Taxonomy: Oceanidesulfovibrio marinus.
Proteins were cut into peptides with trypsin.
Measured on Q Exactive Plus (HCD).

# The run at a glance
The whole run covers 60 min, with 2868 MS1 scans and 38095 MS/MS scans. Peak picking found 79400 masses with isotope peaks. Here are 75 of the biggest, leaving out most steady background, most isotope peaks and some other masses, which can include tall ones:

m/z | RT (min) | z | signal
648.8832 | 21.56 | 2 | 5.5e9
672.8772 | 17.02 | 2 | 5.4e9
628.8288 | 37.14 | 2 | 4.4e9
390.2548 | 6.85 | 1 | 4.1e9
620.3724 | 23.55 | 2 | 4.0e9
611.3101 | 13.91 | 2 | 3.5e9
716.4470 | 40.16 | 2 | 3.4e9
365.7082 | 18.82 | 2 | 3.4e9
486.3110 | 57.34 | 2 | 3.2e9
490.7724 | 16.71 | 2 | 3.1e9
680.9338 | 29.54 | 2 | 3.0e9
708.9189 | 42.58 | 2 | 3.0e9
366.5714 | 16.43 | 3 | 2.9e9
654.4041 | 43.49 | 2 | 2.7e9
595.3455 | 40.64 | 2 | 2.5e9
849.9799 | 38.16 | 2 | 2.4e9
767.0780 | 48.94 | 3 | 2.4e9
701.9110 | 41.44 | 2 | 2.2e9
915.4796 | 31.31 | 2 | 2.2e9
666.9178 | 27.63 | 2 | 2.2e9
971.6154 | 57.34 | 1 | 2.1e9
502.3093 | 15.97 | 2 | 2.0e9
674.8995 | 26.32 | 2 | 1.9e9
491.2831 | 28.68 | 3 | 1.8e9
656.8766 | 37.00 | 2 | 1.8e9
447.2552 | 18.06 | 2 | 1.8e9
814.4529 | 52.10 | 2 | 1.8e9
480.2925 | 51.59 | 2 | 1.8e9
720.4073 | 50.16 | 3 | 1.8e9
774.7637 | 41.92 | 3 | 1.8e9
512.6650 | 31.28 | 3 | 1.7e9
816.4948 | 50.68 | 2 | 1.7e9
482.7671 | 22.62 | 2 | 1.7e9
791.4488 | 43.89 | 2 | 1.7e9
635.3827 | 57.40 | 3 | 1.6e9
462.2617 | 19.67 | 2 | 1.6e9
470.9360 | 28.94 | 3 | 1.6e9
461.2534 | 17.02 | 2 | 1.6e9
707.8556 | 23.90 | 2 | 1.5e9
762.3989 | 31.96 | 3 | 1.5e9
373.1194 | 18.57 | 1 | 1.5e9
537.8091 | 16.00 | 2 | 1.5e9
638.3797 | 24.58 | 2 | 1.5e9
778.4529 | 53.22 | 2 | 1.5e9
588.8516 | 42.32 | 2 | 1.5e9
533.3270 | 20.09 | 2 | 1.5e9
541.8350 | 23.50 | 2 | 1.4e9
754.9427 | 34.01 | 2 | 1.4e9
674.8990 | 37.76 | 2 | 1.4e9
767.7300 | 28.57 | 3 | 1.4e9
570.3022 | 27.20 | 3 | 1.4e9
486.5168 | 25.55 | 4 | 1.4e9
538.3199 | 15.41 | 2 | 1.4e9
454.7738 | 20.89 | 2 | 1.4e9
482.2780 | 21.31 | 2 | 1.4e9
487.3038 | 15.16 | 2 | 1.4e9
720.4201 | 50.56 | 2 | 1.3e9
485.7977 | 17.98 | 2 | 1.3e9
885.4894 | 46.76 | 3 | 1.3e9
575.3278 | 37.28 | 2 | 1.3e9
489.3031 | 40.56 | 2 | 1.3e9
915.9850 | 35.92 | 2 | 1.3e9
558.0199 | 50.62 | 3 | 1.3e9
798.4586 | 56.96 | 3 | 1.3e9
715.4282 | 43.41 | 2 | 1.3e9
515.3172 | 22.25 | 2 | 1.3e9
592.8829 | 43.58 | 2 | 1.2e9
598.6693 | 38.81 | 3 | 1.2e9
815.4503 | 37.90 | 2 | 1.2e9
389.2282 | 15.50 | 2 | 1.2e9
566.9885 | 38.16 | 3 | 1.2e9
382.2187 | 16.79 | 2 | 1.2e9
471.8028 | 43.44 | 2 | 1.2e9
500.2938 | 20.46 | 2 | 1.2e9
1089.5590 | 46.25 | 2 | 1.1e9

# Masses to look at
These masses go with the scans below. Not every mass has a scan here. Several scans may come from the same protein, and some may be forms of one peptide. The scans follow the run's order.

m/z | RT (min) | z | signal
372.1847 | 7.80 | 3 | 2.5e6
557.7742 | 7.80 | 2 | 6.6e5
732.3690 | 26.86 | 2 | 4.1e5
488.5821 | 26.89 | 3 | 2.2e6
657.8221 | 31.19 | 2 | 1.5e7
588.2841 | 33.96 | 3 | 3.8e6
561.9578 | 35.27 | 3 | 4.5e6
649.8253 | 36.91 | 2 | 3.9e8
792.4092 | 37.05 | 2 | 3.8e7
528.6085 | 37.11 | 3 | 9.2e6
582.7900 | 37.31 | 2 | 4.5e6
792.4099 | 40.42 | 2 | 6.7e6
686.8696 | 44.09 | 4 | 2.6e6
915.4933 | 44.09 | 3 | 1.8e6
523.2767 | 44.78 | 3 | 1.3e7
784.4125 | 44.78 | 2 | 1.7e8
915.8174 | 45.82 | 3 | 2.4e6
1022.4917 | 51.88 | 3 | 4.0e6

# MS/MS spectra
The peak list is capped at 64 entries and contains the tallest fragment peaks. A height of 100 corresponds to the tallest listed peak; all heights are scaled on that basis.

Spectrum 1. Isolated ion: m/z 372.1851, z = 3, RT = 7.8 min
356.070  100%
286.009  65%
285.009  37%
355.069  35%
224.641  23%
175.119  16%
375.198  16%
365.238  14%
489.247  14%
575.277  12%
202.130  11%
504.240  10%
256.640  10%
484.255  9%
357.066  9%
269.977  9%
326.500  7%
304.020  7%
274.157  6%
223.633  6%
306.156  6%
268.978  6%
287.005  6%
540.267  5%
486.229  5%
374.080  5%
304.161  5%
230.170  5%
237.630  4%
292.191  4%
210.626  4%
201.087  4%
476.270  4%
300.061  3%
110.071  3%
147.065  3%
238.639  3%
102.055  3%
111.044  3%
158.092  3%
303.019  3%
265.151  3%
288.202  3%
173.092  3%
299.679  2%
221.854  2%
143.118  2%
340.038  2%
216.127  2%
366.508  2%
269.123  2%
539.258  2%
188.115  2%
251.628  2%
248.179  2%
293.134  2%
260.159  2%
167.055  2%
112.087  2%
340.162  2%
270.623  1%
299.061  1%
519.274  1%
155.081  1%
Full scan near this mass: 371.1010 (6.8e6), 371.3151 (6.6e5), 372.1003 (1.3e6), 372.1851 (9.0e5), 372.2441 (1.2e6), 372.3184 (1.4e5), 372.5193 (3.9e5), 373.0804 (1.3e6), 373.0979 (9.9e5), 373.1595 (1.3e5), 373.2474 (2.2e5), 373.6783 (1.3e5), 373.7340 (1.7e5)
Ranked matches:
* (+229.16)-M(+15.99)YAEAER: 0.90
Source protein: (Fe-S)-binding protein (DQK91_17340, A0A6P1ZEM3)
Fragment matches: 175.12 [y1 +R] | 304.16 [y2 +E] | 375.20 [y3 +A] | 504.24 [y4 +E] | 575.28 [y5 +A] | 540.27 [b2 +(+229.16)-M(+15.99)Y] | 158.09 [y1-NH3] | 486.23 [y4-H2O] | 476.27 [b2-CH4SO] | 366.51 [prec-NH3 3+] | 102.06 [imm E] | 112.09 [imm R-NH3] | 230.17 [cleaved tag]

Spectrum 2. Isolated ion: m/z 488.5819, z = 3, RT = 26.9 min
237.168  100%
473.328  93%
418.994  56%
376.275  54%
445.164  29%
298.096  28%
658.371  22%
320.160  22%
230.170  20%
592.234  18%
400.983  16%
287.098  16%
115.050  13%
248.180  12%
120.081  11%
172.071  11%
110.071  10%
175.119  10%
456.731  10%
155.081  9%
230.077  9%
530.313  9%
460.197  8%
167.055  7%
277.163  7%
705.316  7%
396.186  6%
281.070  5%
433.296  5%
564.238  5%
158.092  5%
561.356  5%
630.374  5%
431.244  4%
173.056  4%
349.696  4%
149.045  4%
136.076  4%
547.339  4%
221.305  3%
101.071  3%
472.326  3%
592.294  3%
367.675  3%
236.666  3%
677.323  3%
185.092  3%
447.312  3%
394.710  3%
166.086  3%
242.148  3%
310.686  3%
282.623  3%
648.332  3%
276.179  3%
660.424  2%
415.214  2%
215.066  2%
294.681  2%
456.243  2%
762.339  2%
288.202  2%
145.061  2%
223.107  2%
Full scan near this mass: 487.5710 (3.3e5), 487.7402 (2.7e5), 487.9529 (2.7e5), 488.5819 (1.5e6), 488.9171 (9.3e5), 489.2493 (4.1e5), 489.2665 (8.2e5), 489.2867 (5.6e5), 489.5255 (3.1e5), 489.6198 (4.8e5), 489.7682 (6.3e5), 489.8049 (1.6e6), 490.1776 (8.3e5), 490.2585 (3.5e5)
Ranked matches:
* C(+57.02)HFFIGGGDPK(+229.16): 0.99
Source protein: (Fe-S)-binding protein (DQK91_17340, A0A6P1ZEM3)
Fragment matches: 376.28 [y1 +K(+229.16)] | 473.33 [y2 +P] | 237.17 [y2 2+] | 294.68 [y3 2+ +D] | 298.10 [b2 +C(+57.02)H] | 445.16 [b3 +F] | 592.23 [b4 +F] | 705.32 [b5 +I] | 762.34 [b6 +G] | 564.24 [a4] | 677.32 [a5] | 115.05 [GG internal] | 145.06 [GD-CO internal] | 172.07 [GGG internal] | 173.06 [GD internal] | 230.08 [GGD internal] | 287.10 [GGGD internal] | 110.07 [imm H] | 120.08 [imm F] | 230.17 [cleaved tag]

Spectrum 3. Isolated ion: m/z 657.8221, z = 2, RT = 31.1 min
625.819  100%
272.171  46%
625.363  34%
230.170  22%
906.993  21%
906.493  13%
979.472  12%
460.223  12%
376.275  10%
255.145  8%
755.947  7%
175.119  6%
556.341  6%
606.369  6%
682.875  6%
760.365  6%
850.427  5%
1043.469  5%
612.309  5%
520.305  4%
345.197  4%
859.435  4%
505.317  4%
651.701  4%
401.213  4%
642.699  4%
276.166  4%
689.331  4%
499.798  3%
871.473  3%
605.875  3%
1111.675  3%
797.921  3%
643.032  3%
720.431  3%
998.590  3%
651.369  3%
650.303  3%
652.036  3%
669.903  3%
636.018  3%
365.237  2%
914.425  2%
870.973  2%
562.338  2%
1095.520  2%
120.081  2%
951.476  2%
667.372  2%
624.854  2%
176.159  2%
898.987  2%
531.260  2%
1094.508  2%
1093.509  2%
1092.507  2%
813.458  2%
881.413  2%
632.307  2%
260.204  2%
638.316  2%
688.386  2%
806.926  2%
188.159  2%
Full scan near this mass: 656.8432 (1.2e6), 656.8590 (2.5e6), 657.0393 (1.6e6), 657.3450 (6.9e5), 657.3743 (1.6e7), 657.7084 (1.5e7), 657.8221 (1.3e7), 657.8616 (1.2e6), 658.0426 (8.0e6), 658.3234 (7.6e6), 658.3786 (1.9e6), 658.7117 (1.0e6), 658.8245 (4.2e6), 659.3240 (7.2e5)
Ranked matches:
* (+229.16)-GM(+15.99)GFFEEPR: 0.99
Source protein: (Fe-S)-binding protein (DQK91_17340, A0A6P1ZEM3)
Fragment matches: 175.12 [y1 +R] | 272.17 [y2 +P] | 401.21 [y3 +E] | 881.41 [y7] | 638.32 [b4] | 914.43 [b6 +FE] | 1043.47 [b7 +E] | 255.15 [y2-NH3] | 850.43 [b6-CH4SO] | 979.47 [b7-CH4SO] | 625.82 [prec-CH4SO 2+] | 120.08 [imm F] | 230.17 [cleaved tag]

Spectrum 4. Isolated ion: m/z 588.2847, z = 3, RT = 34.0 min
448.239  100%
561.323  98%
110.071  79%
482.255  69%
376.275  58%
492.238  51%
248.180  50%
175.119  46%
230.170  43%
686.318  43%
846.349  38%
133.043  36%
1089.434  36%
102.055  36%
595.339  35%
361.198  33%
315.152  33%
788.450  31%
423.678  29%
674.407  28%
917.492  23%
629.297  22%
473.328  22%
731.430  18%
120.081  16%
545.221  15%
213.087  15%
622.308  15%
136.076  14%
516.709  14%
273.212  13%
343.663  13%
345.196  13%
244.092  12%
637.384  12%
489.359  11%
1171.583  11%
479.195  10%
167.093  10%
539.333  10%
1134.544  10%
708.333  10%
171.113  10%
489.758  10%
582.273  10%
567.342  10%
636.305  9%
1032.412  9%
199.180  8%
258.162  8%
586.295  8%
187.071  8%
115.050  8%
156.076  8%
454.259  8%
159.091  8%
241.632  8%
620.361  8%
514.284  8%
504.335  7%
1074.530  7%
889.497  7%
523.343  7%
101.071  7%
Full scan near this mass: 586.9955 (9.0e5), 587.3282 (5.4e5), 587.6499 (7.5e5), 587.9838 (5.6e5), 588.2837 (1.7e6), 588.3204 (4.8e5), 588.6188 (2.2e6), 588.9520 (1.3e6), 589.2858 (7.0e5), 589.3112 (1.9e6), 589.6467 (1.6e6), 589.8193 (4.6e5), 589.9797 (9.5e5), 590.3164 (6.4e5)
Ranked matches:
* (+229.16)-W(+31.99)ILGGEC(+57.02)GHMWR: 0.90
Source protein: (Fe-S)-binding protein (DQK91_17340, A0A6P1ZEM3)
Fragment matches: 175.12 [y1 +R] | 361.20 [y2 +W] | 492.24 [y3 +M] | 629.30 [y4 +H] | 315.15 [y4 2+] | 686.32 [y5 +G] | 343.66 [y5 2+] | 846.35 [y6 +C(+57.02)] | 423.68 [y6 2+] | 1032.41 [y8 +GE] | 516.71 [y8 2+] | 1089.43 [y9 +G] | 545.22 [y9 2+] | 448.24 [b1 +(+229.16)-W(+31.99)] | 561.32 [b2 +I] | 674.41 [b3 +L] | 731.43 [b4 +G] | 788.45 [b5 +G] | 917.49 [b6 +E] | 1134.54 [b8 +C(+57.02)G] | 636.31 [b9 2+ +H] | 479.20 [y7-H2O 2+] | 889.50 [a6] | 582.27 [prec-H2O 3+] | 115.05 [GG internal] | 171.11 [LG internal] | 187.07 [GE internal] | 244.09 [GGE internal] | 102.06 [imm E] | 110.07 [imm H] | 133.04 [imm C(cam)] | 159.09 [imm W] | 230.17 [cleaved tag]

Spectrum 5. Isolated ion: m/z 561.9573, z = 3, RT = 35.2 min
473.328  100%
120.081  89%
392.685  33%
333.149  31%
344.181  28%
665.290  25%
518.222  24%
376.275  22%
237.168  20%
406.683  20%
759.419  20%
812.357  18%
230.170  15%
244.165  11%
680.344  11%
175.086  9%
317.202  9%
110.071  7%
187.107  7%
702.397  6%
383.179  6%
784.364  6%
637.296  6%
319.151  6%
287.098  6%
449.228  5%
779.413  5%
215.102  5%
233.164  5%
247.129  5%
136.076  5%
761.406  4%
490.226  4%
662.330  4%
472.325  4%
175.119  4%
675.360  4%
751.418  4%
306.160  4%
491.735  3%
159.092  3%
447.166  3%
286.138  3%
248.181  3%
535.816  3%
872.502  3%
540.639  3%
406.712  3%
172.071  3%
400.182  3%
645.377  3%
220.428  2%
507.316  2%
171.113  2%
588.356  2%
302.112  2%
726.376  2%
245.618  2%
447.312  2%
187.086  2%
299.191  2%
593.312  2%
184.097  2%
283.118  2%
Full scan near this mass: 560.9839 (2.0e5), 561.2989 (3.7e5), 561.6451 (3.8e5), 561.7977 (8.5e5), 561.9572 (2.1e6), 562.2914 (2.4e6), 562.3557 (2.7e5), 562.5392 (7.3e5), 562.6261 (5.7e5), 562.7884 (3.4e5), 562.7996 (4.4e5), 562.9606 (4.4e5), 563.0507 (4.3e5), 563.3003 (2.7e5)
Relative to scan 2, this peptide measures about 220.13 Da heavier. Recurring here: that scan's y1, y2 and y2 2+. Shifted by that mass: scan 2's b2 to 518.22, b3 to 665.29, b4 to 812.36.
Ranked matches:
* (+229.16)-C(+47.98)HFFIGGGDPK(+229.16): 0.90
Source protein: (Fe-S)-binding protein (DQK91_17340, A0A6P1ZEM3)
Fragment matches: 376.28 [y1 +K(+229.16)] | 473.33 [y2 +P] | 237.17 [y2 2+] | 588.36 [y3 +D] | 645.38 [y4 +G] | 702.40 [y5 +G] | 759.42 [y6 +G] | 872.50 [y7 +I] | 518.22 [b2 +(+229.16)-C(+47.98)H] | 665.29 [b3 +F] | 333.15 [b3 2+] | 812.36 [b4 +F] | 406.68 [b4 2+] | 491.74 [b6 2+ +IG] | 490.23 [a2] | 637.30 [a3] | 784.36 [a4] | 171.11 [IG internal] | 172.07 [GGG internal] | 287.10 [GGGD internal] | 110.07 [imm H] | 120.08 [imm F] | 230.17 [cleaved tag]

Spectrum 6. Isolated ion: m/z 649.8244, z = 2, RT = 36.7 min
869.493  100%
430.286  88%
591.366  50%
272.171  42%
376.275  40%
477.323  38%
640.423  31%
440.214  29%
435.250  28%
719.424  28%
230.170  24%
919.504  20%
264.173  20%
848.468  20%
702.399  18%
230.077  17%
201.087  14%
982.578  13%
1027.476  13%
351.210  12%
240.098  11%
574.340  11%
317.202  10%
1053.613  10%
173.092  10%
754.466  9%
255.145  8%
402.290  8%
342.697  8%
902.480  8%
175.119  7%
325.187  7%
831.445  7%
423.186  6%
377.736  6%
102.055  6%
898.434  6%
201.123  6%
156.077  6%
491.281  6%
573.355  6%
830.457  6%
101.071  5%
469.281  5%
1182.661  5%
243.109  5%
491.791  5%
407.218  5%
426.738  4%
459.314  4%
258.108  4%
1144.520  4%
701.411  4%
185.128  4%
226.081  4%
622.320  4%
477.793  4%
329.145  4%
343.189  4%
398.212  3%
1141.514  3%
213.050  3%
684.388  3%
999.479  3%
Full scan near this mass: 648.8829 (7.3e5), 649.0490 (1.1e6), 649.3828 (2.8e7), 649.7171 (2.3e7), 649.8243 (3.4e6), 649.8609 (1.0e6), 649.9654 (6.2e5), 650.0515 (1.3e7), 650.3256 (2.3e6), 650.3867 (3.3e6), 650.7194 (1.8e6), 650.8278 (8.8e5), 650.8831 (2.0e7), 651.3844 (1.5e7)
Compared with scan 3, this peptide measures about 16.00 Da lighter. Recurring here: scan 3's y1 and y2. Moved by the same mass: that scan's b4 to 622.32, b6 to 898.43, b7 to 1027.48.
Ranked matches:
* (+229.16)-GMGFFEEPR: 0.90
Source protein: (Fe-S)-binding protein (DQK91_17340, A0A6P1ZEM3)
Fragment matches: 175.12 [y1 +R] | 272.17 [y2 +P] | 622.32 [b4] | 898.43 [b6 +FE] | 1027.48 [b7 +E] | 255.15 [y2-NH3] | 999.48 [a7] | 102.06 [imm E] | 230.17 [cleaved tag]

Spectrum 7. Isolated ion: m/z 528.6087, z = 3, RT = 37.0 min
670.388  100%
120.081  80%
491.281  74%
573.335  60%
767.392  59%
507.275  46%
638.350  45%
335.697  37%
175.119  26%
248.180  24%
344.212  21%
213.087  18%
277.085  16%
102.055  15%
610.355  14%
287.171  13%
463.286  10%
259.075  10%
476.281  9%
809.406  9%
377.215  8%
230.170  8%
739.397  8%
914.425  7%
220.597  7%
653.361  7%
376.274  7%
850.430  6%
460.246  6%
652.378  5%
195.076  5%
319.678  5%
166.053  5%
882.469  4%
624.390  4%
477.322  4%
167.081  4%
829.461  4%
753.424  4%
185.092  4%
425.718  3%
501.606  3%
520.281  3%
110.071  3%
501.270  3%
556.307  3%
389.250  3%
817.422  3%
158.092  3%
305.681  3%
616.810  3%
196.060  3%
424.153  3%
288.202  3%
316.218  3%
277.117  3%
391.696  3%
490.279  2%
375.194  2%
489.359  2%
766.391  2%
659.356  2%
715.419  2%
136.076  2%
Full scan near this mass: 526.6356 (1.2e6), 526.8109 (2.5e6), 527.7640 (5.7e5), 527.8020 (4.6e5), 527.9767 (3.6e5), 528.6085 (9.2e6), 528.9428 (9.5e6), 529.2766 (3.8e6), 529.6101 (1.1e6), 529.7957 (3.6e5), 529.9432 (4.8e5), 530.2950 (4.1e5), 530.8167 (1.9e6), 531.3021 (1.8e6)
Ranked matches:
* (+229.16)-NFFEM(+15.99)PPSTIR: 0.99
Source protein: (Fe-S)-binding protein (DQK91_17340, A0A6P1ZEM3)
Fragment matches: 175.12 [y1 +R] | 288.20 [y2 +I] | 389.25 [y3 +T] | 476.28 [y4 +S] | 573.34 [y5 +P] | 287.17 [y5 2+] | 670.39 [y6 +P] | 335.70 [y6 2+] | 817.42 [y7 +M(+15.99)] | 344.21 [b1 +(+229.16)-N] | 491.28 [b2 +F] | 638.35 [b3 +F] | 767.39 [b4 +E] | 914.43 [b5 +M(+15.99)] | 158.09 [y1-NH3] | 556.31 [y5-NH3] | 652.38 [y6-H2O] | 653.36 [y6-NH3] | 753.42 [y7-CH4SO] | 882.47 [y8-CH4SO] | 850.43 [b5-CH4SO] | 316.22 [a1] | 463.29 [a2] | 610.36 [a3] | 739.40 [a4] | 507.28 [prec-CH4SO 3+] | 167.08 [PS-H2O internal] | 185.09 [PS internal] | 259.08 [EM(+15.99)-H2O internal] | 277.09 [EM(+15.99) internal] | 277.12 [FE internal] | 424.15 [FEM(+15.99) internal] | 102.06 [imm E] | 120.08 [imm F] | 230.17 [cleaved tag]

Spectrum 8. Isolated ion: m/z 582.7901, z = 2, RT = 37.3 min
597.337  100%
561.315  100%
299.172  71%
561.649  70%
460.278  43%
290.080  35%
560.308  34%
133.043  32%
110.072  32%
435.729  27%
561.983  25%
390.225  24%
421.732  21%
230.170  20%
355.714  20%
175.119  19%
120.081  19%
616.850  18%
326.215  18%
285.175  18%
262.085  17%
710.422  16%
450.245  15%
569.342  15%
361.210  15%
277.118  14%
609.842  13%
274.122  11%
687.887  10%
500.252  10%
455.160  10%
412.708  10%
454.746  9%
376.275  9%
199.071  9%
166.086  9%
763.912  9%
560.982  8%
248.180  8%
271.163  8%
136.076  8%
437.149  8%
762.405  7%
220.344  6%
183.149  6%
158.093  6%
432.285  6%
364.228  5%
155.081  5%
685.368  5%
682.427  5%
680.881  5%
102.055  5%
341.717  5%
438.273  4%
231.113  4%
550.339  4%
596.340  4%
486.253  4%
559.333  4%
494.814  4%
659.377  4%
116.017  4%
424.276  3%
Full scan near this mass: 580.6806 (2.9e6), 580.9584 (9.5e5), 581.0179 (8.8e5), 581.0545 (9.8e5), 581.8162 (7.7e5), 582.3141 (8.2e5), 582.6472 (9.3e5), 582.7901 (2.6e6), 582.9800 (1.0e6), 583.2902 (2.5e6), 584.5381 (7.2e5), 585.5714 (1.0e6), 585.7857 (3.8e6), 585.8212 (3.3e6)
Ranked matches:
* (+229.16)-MVHIC(+57.02)EF: 0.98
Source protein: (Fe-S)-binding protein (DQK91_17340, A0A6P1ZEM3)
Fragment matches: 166.09 [y1 +F] | 455.16 [y3 +C(+57.02)E] | 361.21 [b1 +(+229.16)-M] | 460.28 [b2 +V] | 597.34 [b3 +H] | 710.42 [b4 +I] | 355.71 [b4 2+] | 435.73 [b5 2+ +C(+57.02)] | 500.25 [b6 2+ +E] | 277.12 [y2-H2O] | 437.15 [y3-H2O] | 432.29 [a2] | 569.34 [a3] | 682.43 [a4] | 102.06 [imm E] | 110.07 [imm H] | 120.08 [imm F] | 133.04 [imm C(cam)] | 230.17 [cleaved tag]

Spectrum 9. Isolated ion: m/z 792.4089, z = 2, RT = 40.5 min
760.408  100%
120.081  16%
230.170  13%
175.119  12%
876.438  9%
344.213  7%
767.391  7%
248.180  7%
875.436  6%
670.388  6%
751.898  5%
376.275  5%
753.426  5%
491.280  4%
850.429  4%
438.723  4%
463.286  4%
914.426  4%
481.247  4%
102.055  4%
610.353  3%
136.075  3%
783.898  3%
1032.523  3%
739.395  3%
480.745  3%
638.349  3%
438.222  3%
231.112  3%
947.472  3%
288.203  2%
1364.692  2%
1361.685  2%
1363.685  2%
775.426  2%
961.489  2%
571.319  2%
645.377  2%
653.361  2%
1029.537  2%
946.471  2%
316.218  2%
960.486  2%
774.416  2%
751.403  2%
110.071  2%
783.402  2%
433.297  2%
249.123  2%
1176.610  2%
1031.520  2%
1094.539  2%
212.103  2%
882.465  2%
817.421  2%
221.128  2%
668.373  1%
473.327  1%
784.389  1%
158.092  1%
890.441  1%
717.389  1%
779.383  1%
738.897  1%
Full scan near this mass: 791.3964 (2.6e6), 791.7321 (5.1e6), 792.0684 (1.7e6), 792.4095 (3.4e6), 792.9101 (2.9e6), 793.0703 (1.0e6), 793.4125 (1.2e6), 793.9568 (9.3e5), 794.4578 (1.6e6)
Same neutral mass as scan 7, in a different charge state, but 4 min later. The peaks in common include that scan's b2, b3, b4, b5, y1, y2, y6 and y7.
Ranked matches:
* (+229.16)-NFFEM(+15.99)PPSTIR: 0.99
Source protein: (Fe-S)-binding protein (DQK91_17340, A0A6P1ZEM3)
Fragment matches: 175.12 [y1 +R] | 288.20 [y2 +I] | 670.39 [y6] | 817.42 [y7 +M(+15.99)] | 946.47 [y8 +E] | 344.21 [b1 +(+229.16)-N] | 491.28 [b2 +F] | 638.35 [b3 +F] | 767.39 [b4 +E] | 914.43 [b5 +M(+15.99)] | 158.09 [y1-NH3] | 653.36 [y6-NH3] | 753.43 [y7-CH4SO] | 882.47 [y8-CH4SO] | 1029.54 [y9-CH4SO] | 1176.61 [y10-CH4SO] | 850.43 [b5-CH4SO] | 316.22 [a1] | 463.29 [a2] | 610.35 [a3] | 739.40 [a4] | 760.41 [prec-CH4SO 2+] | 783.40 [prec-H2O 2+] | 783.90 [prec-NH3 2+] | 102.06 [imm E] | 120.08 [imm F] | 230.17 [cleaved tag]
Probable second peptide in the scan: (+229.16)-TVGSAEEGAFTFAPPQAGSYR/3 at m/z 791.40, with 645.38 [b5] | 774.42 [b6] | 875.44 [y8] | 960.49 [b8] | 1031.52 [b9]

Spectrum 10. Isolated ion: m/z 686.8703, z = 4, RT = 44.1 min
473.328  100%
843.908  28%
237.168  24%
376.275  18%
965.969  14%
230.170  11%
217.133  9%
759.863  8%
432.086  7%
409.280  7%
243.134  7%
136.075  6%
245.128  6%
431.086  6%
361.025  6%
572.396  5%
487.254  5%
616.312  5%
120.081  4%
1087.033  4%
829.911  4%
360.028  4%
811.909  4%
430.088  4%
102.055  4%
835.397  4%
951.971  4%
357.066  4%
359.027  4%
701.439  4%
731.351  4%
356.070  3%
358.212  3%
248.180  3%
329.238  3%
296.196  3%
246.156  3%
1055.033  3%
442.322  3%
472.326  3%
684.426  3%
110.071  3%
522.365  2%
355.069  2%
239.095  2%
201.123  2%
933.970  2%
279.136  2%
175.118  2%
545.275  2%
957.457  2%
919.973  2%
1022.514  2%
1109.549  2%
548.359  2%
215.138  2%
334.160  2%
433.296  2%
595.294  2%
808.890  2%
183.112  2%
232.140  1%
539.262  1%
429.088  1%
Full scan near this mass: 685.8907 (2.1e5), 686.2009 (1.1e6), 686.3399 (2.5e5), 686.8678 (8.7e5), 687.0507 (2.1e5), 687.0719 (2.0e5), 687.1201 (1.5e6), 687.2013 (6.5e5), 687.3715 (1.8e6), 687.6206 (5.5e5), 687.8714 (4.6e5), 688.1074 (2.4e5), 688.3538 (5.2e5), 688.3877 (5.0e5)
Ranked matches:
* (+229.16)-VINQYM(+15.99)DTHNGPAPFLEVPK(+229.16): 0.99
Source protein: (Fe-S)-binding protein (DQK91_17340, A0A6P1ZEM3)
Fragment matches: 376.28 [y1 +K(+229.16)] | 473.33 [y2 +P] | 237.17 [y2 2+] | 572.40 [y3 +V] | 701.44 [y4 +E] | 329.24 [b1 +(+229.16)-V] | 442.32 [b2 +I] | 684.43 [b4 +NQ] | 1109.55 [b7 +YM(+15.99)D] | 731.35 [b10 2+ +THN] | 759.86 [b11 2+ +G] | 843.91 [b13 2+ +PA] | 965.97 [b15 2+ +PF] | 1022.51 [b16 2+ +L] | 1087.03 [b17 2+ +E] | 835.40 [b13-NH3 2+] | 957.46 [b15-NH3 2+] | 215.14 [LE-CO internal] | 217.13 [PF-CO internal] | 243.13 [LE internal] | 245.13 [PF internal] | 358.21 [PFL internal] | 487.25 [PFLE internal] | 102.06 [imm E] | 110.07 [imm H] | 120.08 [imm F] | 136.08 [imm Y] | 230.17 [cleaved tag]

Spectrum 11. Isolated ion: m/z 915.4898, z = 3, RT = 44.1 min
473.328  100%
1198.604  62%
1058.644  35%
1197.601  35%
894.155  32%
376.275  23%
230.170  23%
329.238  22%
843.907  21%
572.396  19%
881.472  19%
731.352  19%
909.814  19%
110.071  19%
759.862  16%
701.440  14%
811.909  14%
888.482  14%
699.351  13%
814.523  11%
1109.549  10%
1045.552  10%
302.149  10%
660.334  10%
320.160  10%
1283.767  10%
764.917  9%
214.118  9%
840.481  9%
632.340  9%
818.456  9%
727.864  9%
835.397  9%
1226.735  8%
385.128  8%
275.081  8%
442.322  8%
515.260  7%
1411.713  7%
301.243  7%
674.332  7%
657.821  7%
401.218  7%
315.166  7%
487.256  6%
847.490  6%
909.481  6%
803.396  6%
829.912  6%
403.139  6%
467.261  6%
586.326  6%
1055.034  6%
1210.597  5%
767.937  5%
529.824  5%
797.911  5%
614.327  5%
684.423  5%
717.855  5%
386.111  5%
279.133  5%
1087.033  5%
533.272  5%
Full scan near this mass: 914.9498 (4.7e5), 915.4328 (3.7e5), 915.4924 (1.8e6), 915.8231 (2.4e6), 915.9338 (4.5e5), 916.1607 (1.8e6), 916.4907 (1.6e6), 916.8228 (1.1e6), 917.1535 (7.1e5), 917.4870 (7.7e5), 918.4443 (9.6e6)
The same neutral mass as scan 10, at another charge and at about the same time. Recurring here: that scan's b10 2+, b11 2+, b13 2+, b17 2+, y1, y2, y3 and y4.
Ranked matches:
* (+229.16)-VINQYM(+15.99)DTHNGPAPFLEVPK(+229.16): 0.99
Source protein: (Fe-S)-binding protein (DQK91_17340, A0A6P1ZEM3)
Fragment matches: 376.28 [y1 +K(+229.16)] | 473.33 [y2 +P] | 572.40 [y3 +V] | 701.44 [y4 +E] | 814.52 [y5 +L] | 1058.64 [y7 +PF] | 529.82 [y7 2+] | 1226.74 [y9 +PA] | 767.94 [y12 2+ +HNG] | 818.46 [y13 2+ +T] | 329.24 [b1 +(+229.16)-V] | 442.32 [b2 +I] | 684.42 [b4 +NQ] | 847.49 [b5 +Y] | 1109.55 [b7 +M(+15.99)D] | 1210.60 [b8 +T] | 674.33 [b9 2+ +H] | 731.35 [b10 2+ +N] | 759.86 [b11 2+ +G] | 843.91 [b13 2+ +PA] | 1087.03 [b17 2+] | 1045.55 [b7-CH4SO] | 835.40 [b13-NH3 2+] | 301.24 [a1] | 894.16 [prec-CH4SO 3+] | 909.48 [prec-H2O 3+] | 909.81 [prec-NH3 3+] | 487.26 [PFLE internal] | 586.33 [PFLEV internal] | 110.07 [imm H] | 230.17 [cleaved tag]

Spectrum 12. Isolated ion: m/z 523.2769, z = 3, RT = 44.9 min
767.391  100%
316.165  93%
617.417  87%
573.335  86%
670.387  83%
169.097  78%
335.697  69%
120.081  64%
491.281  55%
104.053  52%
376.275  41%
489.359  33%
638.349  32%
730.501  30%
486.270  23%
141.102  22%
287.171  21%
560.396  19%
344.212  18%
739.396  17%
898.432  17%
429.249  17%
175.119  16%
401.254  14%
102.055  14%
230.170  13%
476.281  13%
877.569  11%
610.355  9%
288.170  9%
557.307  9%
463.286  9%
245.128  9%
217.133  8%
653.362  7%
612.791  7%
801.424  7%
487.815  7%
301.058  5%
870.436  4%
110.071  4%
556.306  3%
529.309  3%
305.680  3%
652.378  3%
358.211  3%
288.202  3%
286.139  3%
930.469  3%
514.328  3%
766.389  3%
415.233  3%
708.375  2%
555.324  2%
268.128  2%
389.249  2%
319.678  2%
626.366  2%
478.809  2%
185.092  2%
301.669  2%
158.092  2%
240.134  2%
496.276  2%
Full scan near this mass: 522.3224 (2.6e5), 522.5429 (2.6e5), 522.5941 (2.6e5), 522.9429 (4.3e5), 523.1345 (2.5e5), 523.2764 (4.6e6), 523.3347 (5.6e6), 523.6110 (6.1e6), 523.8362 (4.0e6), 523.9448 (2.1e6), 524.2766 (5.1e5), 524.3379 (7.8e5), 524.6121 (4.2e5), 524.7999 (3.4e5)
Compared with scan 9, the neutral mass is about 15.99 Da lighter. Shared peaks include scan 9's b1, b2, b3, b4, y1, y2 and y6. Moved by the same mass: that scan's b5 to 898.43, y7 to 801.42, y8 to 930.47.
Ranked matches:
* (+229.16)-NFFEMPPSTIR: 0.99
Source protein: (Fe-S)-binding protein (DQK91_17340, A0A6P1ZEM3)
Fragment matches: 175.12 [y1 +R] | 288.20 [y2 +I] | 389.25 [y3 +T] | 476.28 [y4 +S] | 573.34 [y5 +P] | 287.17 [y5 2+] | 670.39 [y6 +P] | 335.70 [y6 2+] | 801.42 [y7 +M] | 930.47 [y8 +E] | 344.21 [b1 +(+229.16)-N] | 491.28 [b2 +F] | 638.35 [b3 +F] | 767.39 [b4 +E] | 898.43 [b5 +M] | 158.09 [y1-NH3] | 555.32 [y5-H2O] | 556.31 [y5-NH3] | 652.38 [y6-H2O] | 653.36 [y6-NH3] | 463.29 [a2] | 610.36 [a3] | 739.40 [a4] | 870.44 [a5] | 185.09 [PS internal] | 268.13 [PST-H2O internal] | 286.14 [PST internal] | 496.28 [PPSTI internal] | 102.06 [imm E] | 104.05 [imm M] | 120.08 [imm F] | 230.17 [cleaved tag]

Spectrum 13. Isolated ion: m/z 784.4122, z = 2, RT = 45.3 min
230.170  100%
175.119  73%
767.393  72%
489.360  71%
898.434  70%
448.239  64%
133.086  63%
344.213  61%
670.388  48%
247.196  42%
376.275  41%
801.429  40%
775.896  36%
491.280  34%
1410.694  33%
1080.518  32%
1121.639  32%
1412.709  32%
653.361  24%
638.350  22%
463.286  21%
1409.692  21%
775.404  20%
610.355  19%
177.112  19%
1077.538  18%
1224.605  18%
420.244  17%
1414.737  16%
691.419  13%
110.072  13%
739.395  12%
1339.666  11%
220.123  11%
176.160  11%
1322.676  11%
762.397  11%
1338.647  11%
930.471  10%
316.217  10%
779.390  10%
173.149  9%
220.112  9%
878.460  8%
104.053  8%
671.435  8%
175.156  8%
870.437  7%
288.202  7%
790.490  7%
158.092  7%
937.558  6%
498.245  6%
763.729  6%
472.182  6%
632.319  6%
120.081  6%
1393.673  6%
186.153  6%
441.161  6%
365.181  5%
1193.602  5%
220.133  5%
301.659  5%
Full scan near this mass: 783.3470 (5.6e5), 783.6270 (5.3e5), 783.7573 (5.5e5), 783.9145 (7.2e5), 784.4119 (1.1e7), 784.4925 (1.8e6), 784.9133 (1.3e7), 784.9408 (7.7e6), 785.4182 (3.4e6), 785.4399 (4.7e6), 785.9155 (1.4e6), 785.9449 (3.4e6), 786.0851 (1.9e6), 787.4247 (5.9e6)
Same neutral mass as scan 12, in a different charge state and at about the same time. Shared peaks include that scan's b3, b4, b5, y1, y2, y6, y7 and y8.
Ranked matches:
* (+229.16)-NFFEMPPSTIR: 0.99
Source protein: (Fe-S)-binding protein (DQK91_17340, A0A6P1ZEM3)
Fragment matches: 175.12 [y1 +R] | 288.20 [y2 +I] | 670.39 [y6] | 801.43 [y7 +M] | 930.47 [y8 +E] | 1077.54 [y9 +F] | 1224.61 [y10 +F] | 344.21 [b1 +(+229.16)-N] | 491.28 [b2 +F] | 638.35 [b3 +F] | 767.39 [b4 +E] | 898.43 [b5 +M] | 158.09 [y1-NH3] | 653.36 [y6-NH3] | 316.22 [a1] | 463.29 [a2] | 610.36 [a3] | 739.40 [a4] | 870.44 [a5] | 775.40 [prec-H2O 2+] | 775.90 [prec-NH3 2+] | 104.05 [imm M] | 120.08 [imm F] | 230.17 [cleaved tag]

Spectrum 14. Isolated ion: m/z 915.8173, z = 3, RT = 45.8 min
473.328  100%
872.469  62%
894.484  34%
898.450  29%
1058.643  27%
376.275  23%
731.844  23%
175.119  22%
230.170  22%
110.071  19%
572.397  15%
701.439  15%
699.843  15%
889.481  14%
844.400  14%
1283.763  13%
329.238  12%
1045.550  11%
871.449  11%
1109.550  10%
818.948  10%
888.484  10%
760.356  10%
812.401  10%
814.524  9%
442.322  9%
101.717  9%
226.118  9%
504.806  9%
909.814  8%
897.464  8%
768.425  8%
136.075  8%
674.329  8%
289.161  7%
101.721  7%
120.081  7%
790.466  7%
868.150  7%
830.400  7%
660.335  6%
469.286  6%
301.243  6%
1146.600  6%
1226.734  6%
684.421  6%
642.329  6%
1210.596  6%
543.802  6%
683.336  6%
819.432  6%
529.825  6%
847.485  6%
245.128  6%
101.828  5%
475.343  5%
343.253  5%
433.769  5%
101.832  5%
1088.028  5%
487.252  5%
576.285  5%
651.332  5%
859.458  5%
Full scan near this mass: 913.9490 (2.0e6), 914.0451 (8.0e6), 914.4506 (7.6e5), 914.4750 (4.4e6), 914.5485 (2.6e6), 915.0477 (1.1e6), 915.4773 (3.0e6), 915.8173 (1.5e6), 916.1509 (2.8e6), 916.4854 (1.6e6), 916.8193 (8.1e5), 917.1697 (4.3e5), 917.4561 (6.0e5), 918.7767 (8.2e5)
Relative to scan 10, the neutral mass is about 0.98 Da heavier. Recurring here: scan 10's b1, b2, b4, b7, y1, y2, y3 and y4. Moved by the same mass, divided by the ion's charge: scan 10's b10 2+ to 731.84, b11 2+ to 760.36, b13 2+ to 844.40.
Ranked matches:
* (+229.16)-VINQYM(+15.99)DTHN(+0.98)GPAPFLEVPK(+229.16): 0.98
Source protein: (Fe-S)-binding protein (DQK91_17340, A0A6P1ZEM3)
Fragment matches: 376.28 [y1 +K(+229.16)] | 473.33 [y2 +P] | 572.40 [y3 +V] | 701.44 [y4 +E] | 814.52 [y5 +L] | 1058.64 [y7 +PF] | 529.83 [y7 2+] | 1226.73 [y9 +PA] | 1283.76 [y10 +G] | 768.43 [y12 2+ +HN(+0.98)] | 818.95 [y13 2+ +T] | 329.24 [b1 +(+229.16)-V] | 442.32 [b2 +I] | 684.42 [b4 +NQ] | 847.49 [b5 +Y] | 1109.55 [b7 +M(+15.99)D] | 1210.60 [b8 +T] | 674.33 [b9 2+ +H] | 731.84 [b10 2+ +N(+0.98)] | 760.36 [b11 2+ +G] | 844.40 [b13 2+ +PA] | 1045.55 [b7-CH4SO] | 1146.60 [b8-CH4SO] | 301.24 [a1] | 894.48 [prec-CH4SO 3+] | 909.81 [prec-H2O 3+] | 226.12 [GPA internal] | 245.13 [PF internal] | 487.25 [PFLE internal] | 110.07 [imm H] | 120.08 [imm F] | 136.08 [imm Y] | 230.17 [cleaved tag]

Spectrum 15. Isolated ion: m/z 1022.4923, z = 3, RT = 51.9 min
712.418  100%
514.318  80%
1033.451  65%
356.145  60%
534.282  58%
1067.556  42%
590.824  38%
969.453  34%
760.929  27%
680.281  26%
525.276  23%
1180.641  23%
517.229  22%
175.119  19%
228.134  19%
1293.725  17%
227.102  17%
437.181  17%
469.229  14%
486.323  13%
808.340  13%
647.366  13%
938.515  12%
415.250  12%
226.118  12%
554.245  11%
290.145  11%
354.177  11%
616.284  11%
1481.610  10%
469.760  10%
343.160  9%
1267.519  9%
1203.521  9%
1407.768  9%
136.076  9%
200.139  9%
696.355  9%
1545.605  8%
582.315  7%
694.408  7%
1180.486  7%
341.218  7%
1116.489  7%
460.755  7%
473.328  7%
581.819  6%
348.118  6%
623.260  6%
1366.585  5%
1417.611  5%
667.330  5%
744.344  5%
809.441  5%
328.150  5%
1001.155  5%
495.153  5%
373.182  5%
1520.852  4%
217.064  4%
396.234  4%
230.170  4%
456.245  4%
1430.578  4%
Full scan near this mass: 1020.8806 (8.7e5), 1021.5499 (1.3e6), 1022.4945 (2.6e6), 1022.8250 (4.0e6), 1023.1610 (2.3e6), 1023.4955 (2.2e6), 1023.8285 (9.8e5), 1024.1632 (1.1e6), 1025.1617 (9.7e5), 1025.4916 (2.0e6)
Ranked matches:
* (+229.16)-ANVPTPEELLNIDYSM(+15.99)PQQGWM(+15.99)DR: 0.99
Source protein: (Fe-S)-binding protein (DQK91_17340, A0A6P1ZEM3)
Fragment matches: 175.12 [y1 +R] | 290.15 [y2 +D] | 437.18 [y3 +M(+15.99)] | 623.26 [y4 +W] | 680.28 [y5 +G] | 808.34 [y6 +Q] | 1033.45 [y8 +PQ] | 517.23 [y8 2+] | 1180.49 [y9 +M(+15.99)] | 1267.52 [y10 +S] | 1430.58 [y11 +Y] | 1545.61 [y12 +D] | 415.25 [b2 +(+229.16)-AN] | 514.32 [b3 +V] | 712.42 [b5 +PT] | 938.52 [b7 +PE] | 1067.56 [b8 +E] | 1180.64 [b9 +L] | 1293.73 [b10 +L] | 1407.77 [b11 +N] | 1520.85 [b12 +I] | 373.18 [y3-CH4SO] | 616.28 [y5-CH4SO] | 744.34 [y6-CH4SO] | 969.45 [y8-CH4SO] | 1116.49 [y9-CH4SO] | 1203.52 [y10-CH4SO] | 1366.59 [y11-CH4SO] | 1481.61 [y12-CH4SO] | 694.41 [b5-H2O] | 486.32 [a3] | 1001.16 [prec-CH4SO 3+] | 200.14 [LN-CO internal] | 226.12 [PQ internal] | 227.10 [PE internal] | 228.13 [LN internal] | 328.15 [TPE internal] | 341.22 [LLN internal] | 343.16 [NID internal] | 354.18 [PQQ internal] | 356.15 [PEE internal] | 456.25 [LNID internal] | 469.23 [PEEL internal] | 554.25 [PTPEE internal] | 582.32 [PEELL internal] | 667.33 [PTPEEL internal] | 696.36 [PEELLN internal] | 136.08 [imm Y] | 230.17 [cleaved tag]

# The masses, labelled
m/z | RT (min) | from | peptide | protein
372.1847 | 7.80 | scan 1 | (+229.16)-M(+15.99)YAEAER | (Fe-S)-binding protein (A0A6P1ZEM3)
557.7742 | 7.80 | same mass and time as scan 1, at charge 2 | (+229.16)-M(+15.99)YAEAER | (Fe-S)-binding protein (A0A6P1ZEM3)
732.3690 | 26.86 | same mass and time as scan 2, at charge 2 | C(+57.02)HFFIGGGDPK(+229.16) | (Fe-S)-binding protein (A0A6P1ZEM3)
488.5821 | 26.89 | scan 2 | C(+57.02)HFFIGGGDPK(+229.16) | (Fe-S)-binding protein (A0A6P1ZEM3)
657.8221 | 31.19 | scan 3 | (+229.16)-GM(+15.99)GFFEEPR | (Fe-S)-binding protein (A0A6P1ZEM3)
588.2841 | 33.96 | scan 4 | (+229.16)-W(+31.99)ILGGEC(+57.02)GHMWR | (Fe-S)-binding protein (A0A6P1ZEM3)
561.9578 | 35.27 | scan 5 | (+229.16)-C(+47.98)HFFIGGGDPK(+229.16) | (Fe-S)-binding protein (A0A6P1ZEM3)
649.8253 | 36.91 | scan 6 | (+229.16)-GMGFFEEPR | (Fe-S)-binding protein (A0A6P1ZEM3)
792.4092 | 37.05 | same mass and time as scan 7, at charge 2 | (+229.16)-NFFEM(+15.99)PPSTIR | (Fe-S)-binding protein (A0A6P1ZEM3)
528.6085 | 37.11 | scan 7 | (+229.16)-NFFEM(+15.99)PPSTIR | (Fe-S)-binding protein (A0A6P1ZEM3)
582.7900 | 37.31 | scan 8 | (+229.16)-MVHIC(+57.02)EF | (Fe-S)-binding protein (A0A6P1ZEM3)
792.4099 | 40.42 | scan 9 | (+229.16)-NFFEM(+15.99)PPSTIR | (Fe-S)-binding protein (A0A6P1ZEM3)
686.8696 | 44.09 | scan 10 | (+229.16)-VINQYM(+15.99)DTHNGPAPFLEVPK(+229.16) | (Fe-S)-binding protein (A0A6P1ZEM3)
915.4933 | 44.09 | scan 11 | (+229.16)-VINQYM(+15.99)DTHNGPAPFLEVPK(+229.16) | (Fe-S)-binding protein (A0A6P1ZEM3)
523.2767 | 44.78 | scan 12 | (+229.16)-NFFEMPPSTIR | (Fe-S)-binding protein (A0A6P1ZEM3)
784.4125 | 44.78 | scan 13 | (+229.16)-NFFEMPPSTIR | (Fe-S)-binding protein (A0A6P1ZEM3)
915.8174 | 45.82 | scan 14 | (+229.16)-VINQYM(+15.99)DTHN(+0.98)GPAPFLEVPK(+229.16) | (Fe-S)-binding protein (A0A6P1ZEM3)
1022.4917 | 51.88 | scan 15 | (+229.16)-ANVPTPEELLNIDYSM(+15.99)PQQGWM(+15.99)DR | (Fe-S)-binding protein (A0A6P1ZEM3)

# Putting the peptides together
- Scans 1, 2, 3, 4, 5, 6, 7, 8, 9, 10, 11, 12, 13, 14 and 15: 8 peptides of (Fe-S)-binding protein (DQK91_17340, A0A6P1ZEM3). These scans cover residues 2-25, 102-112, 309-315, 320-351, 367-373, 406-414 and 423-433 of its 535 residues.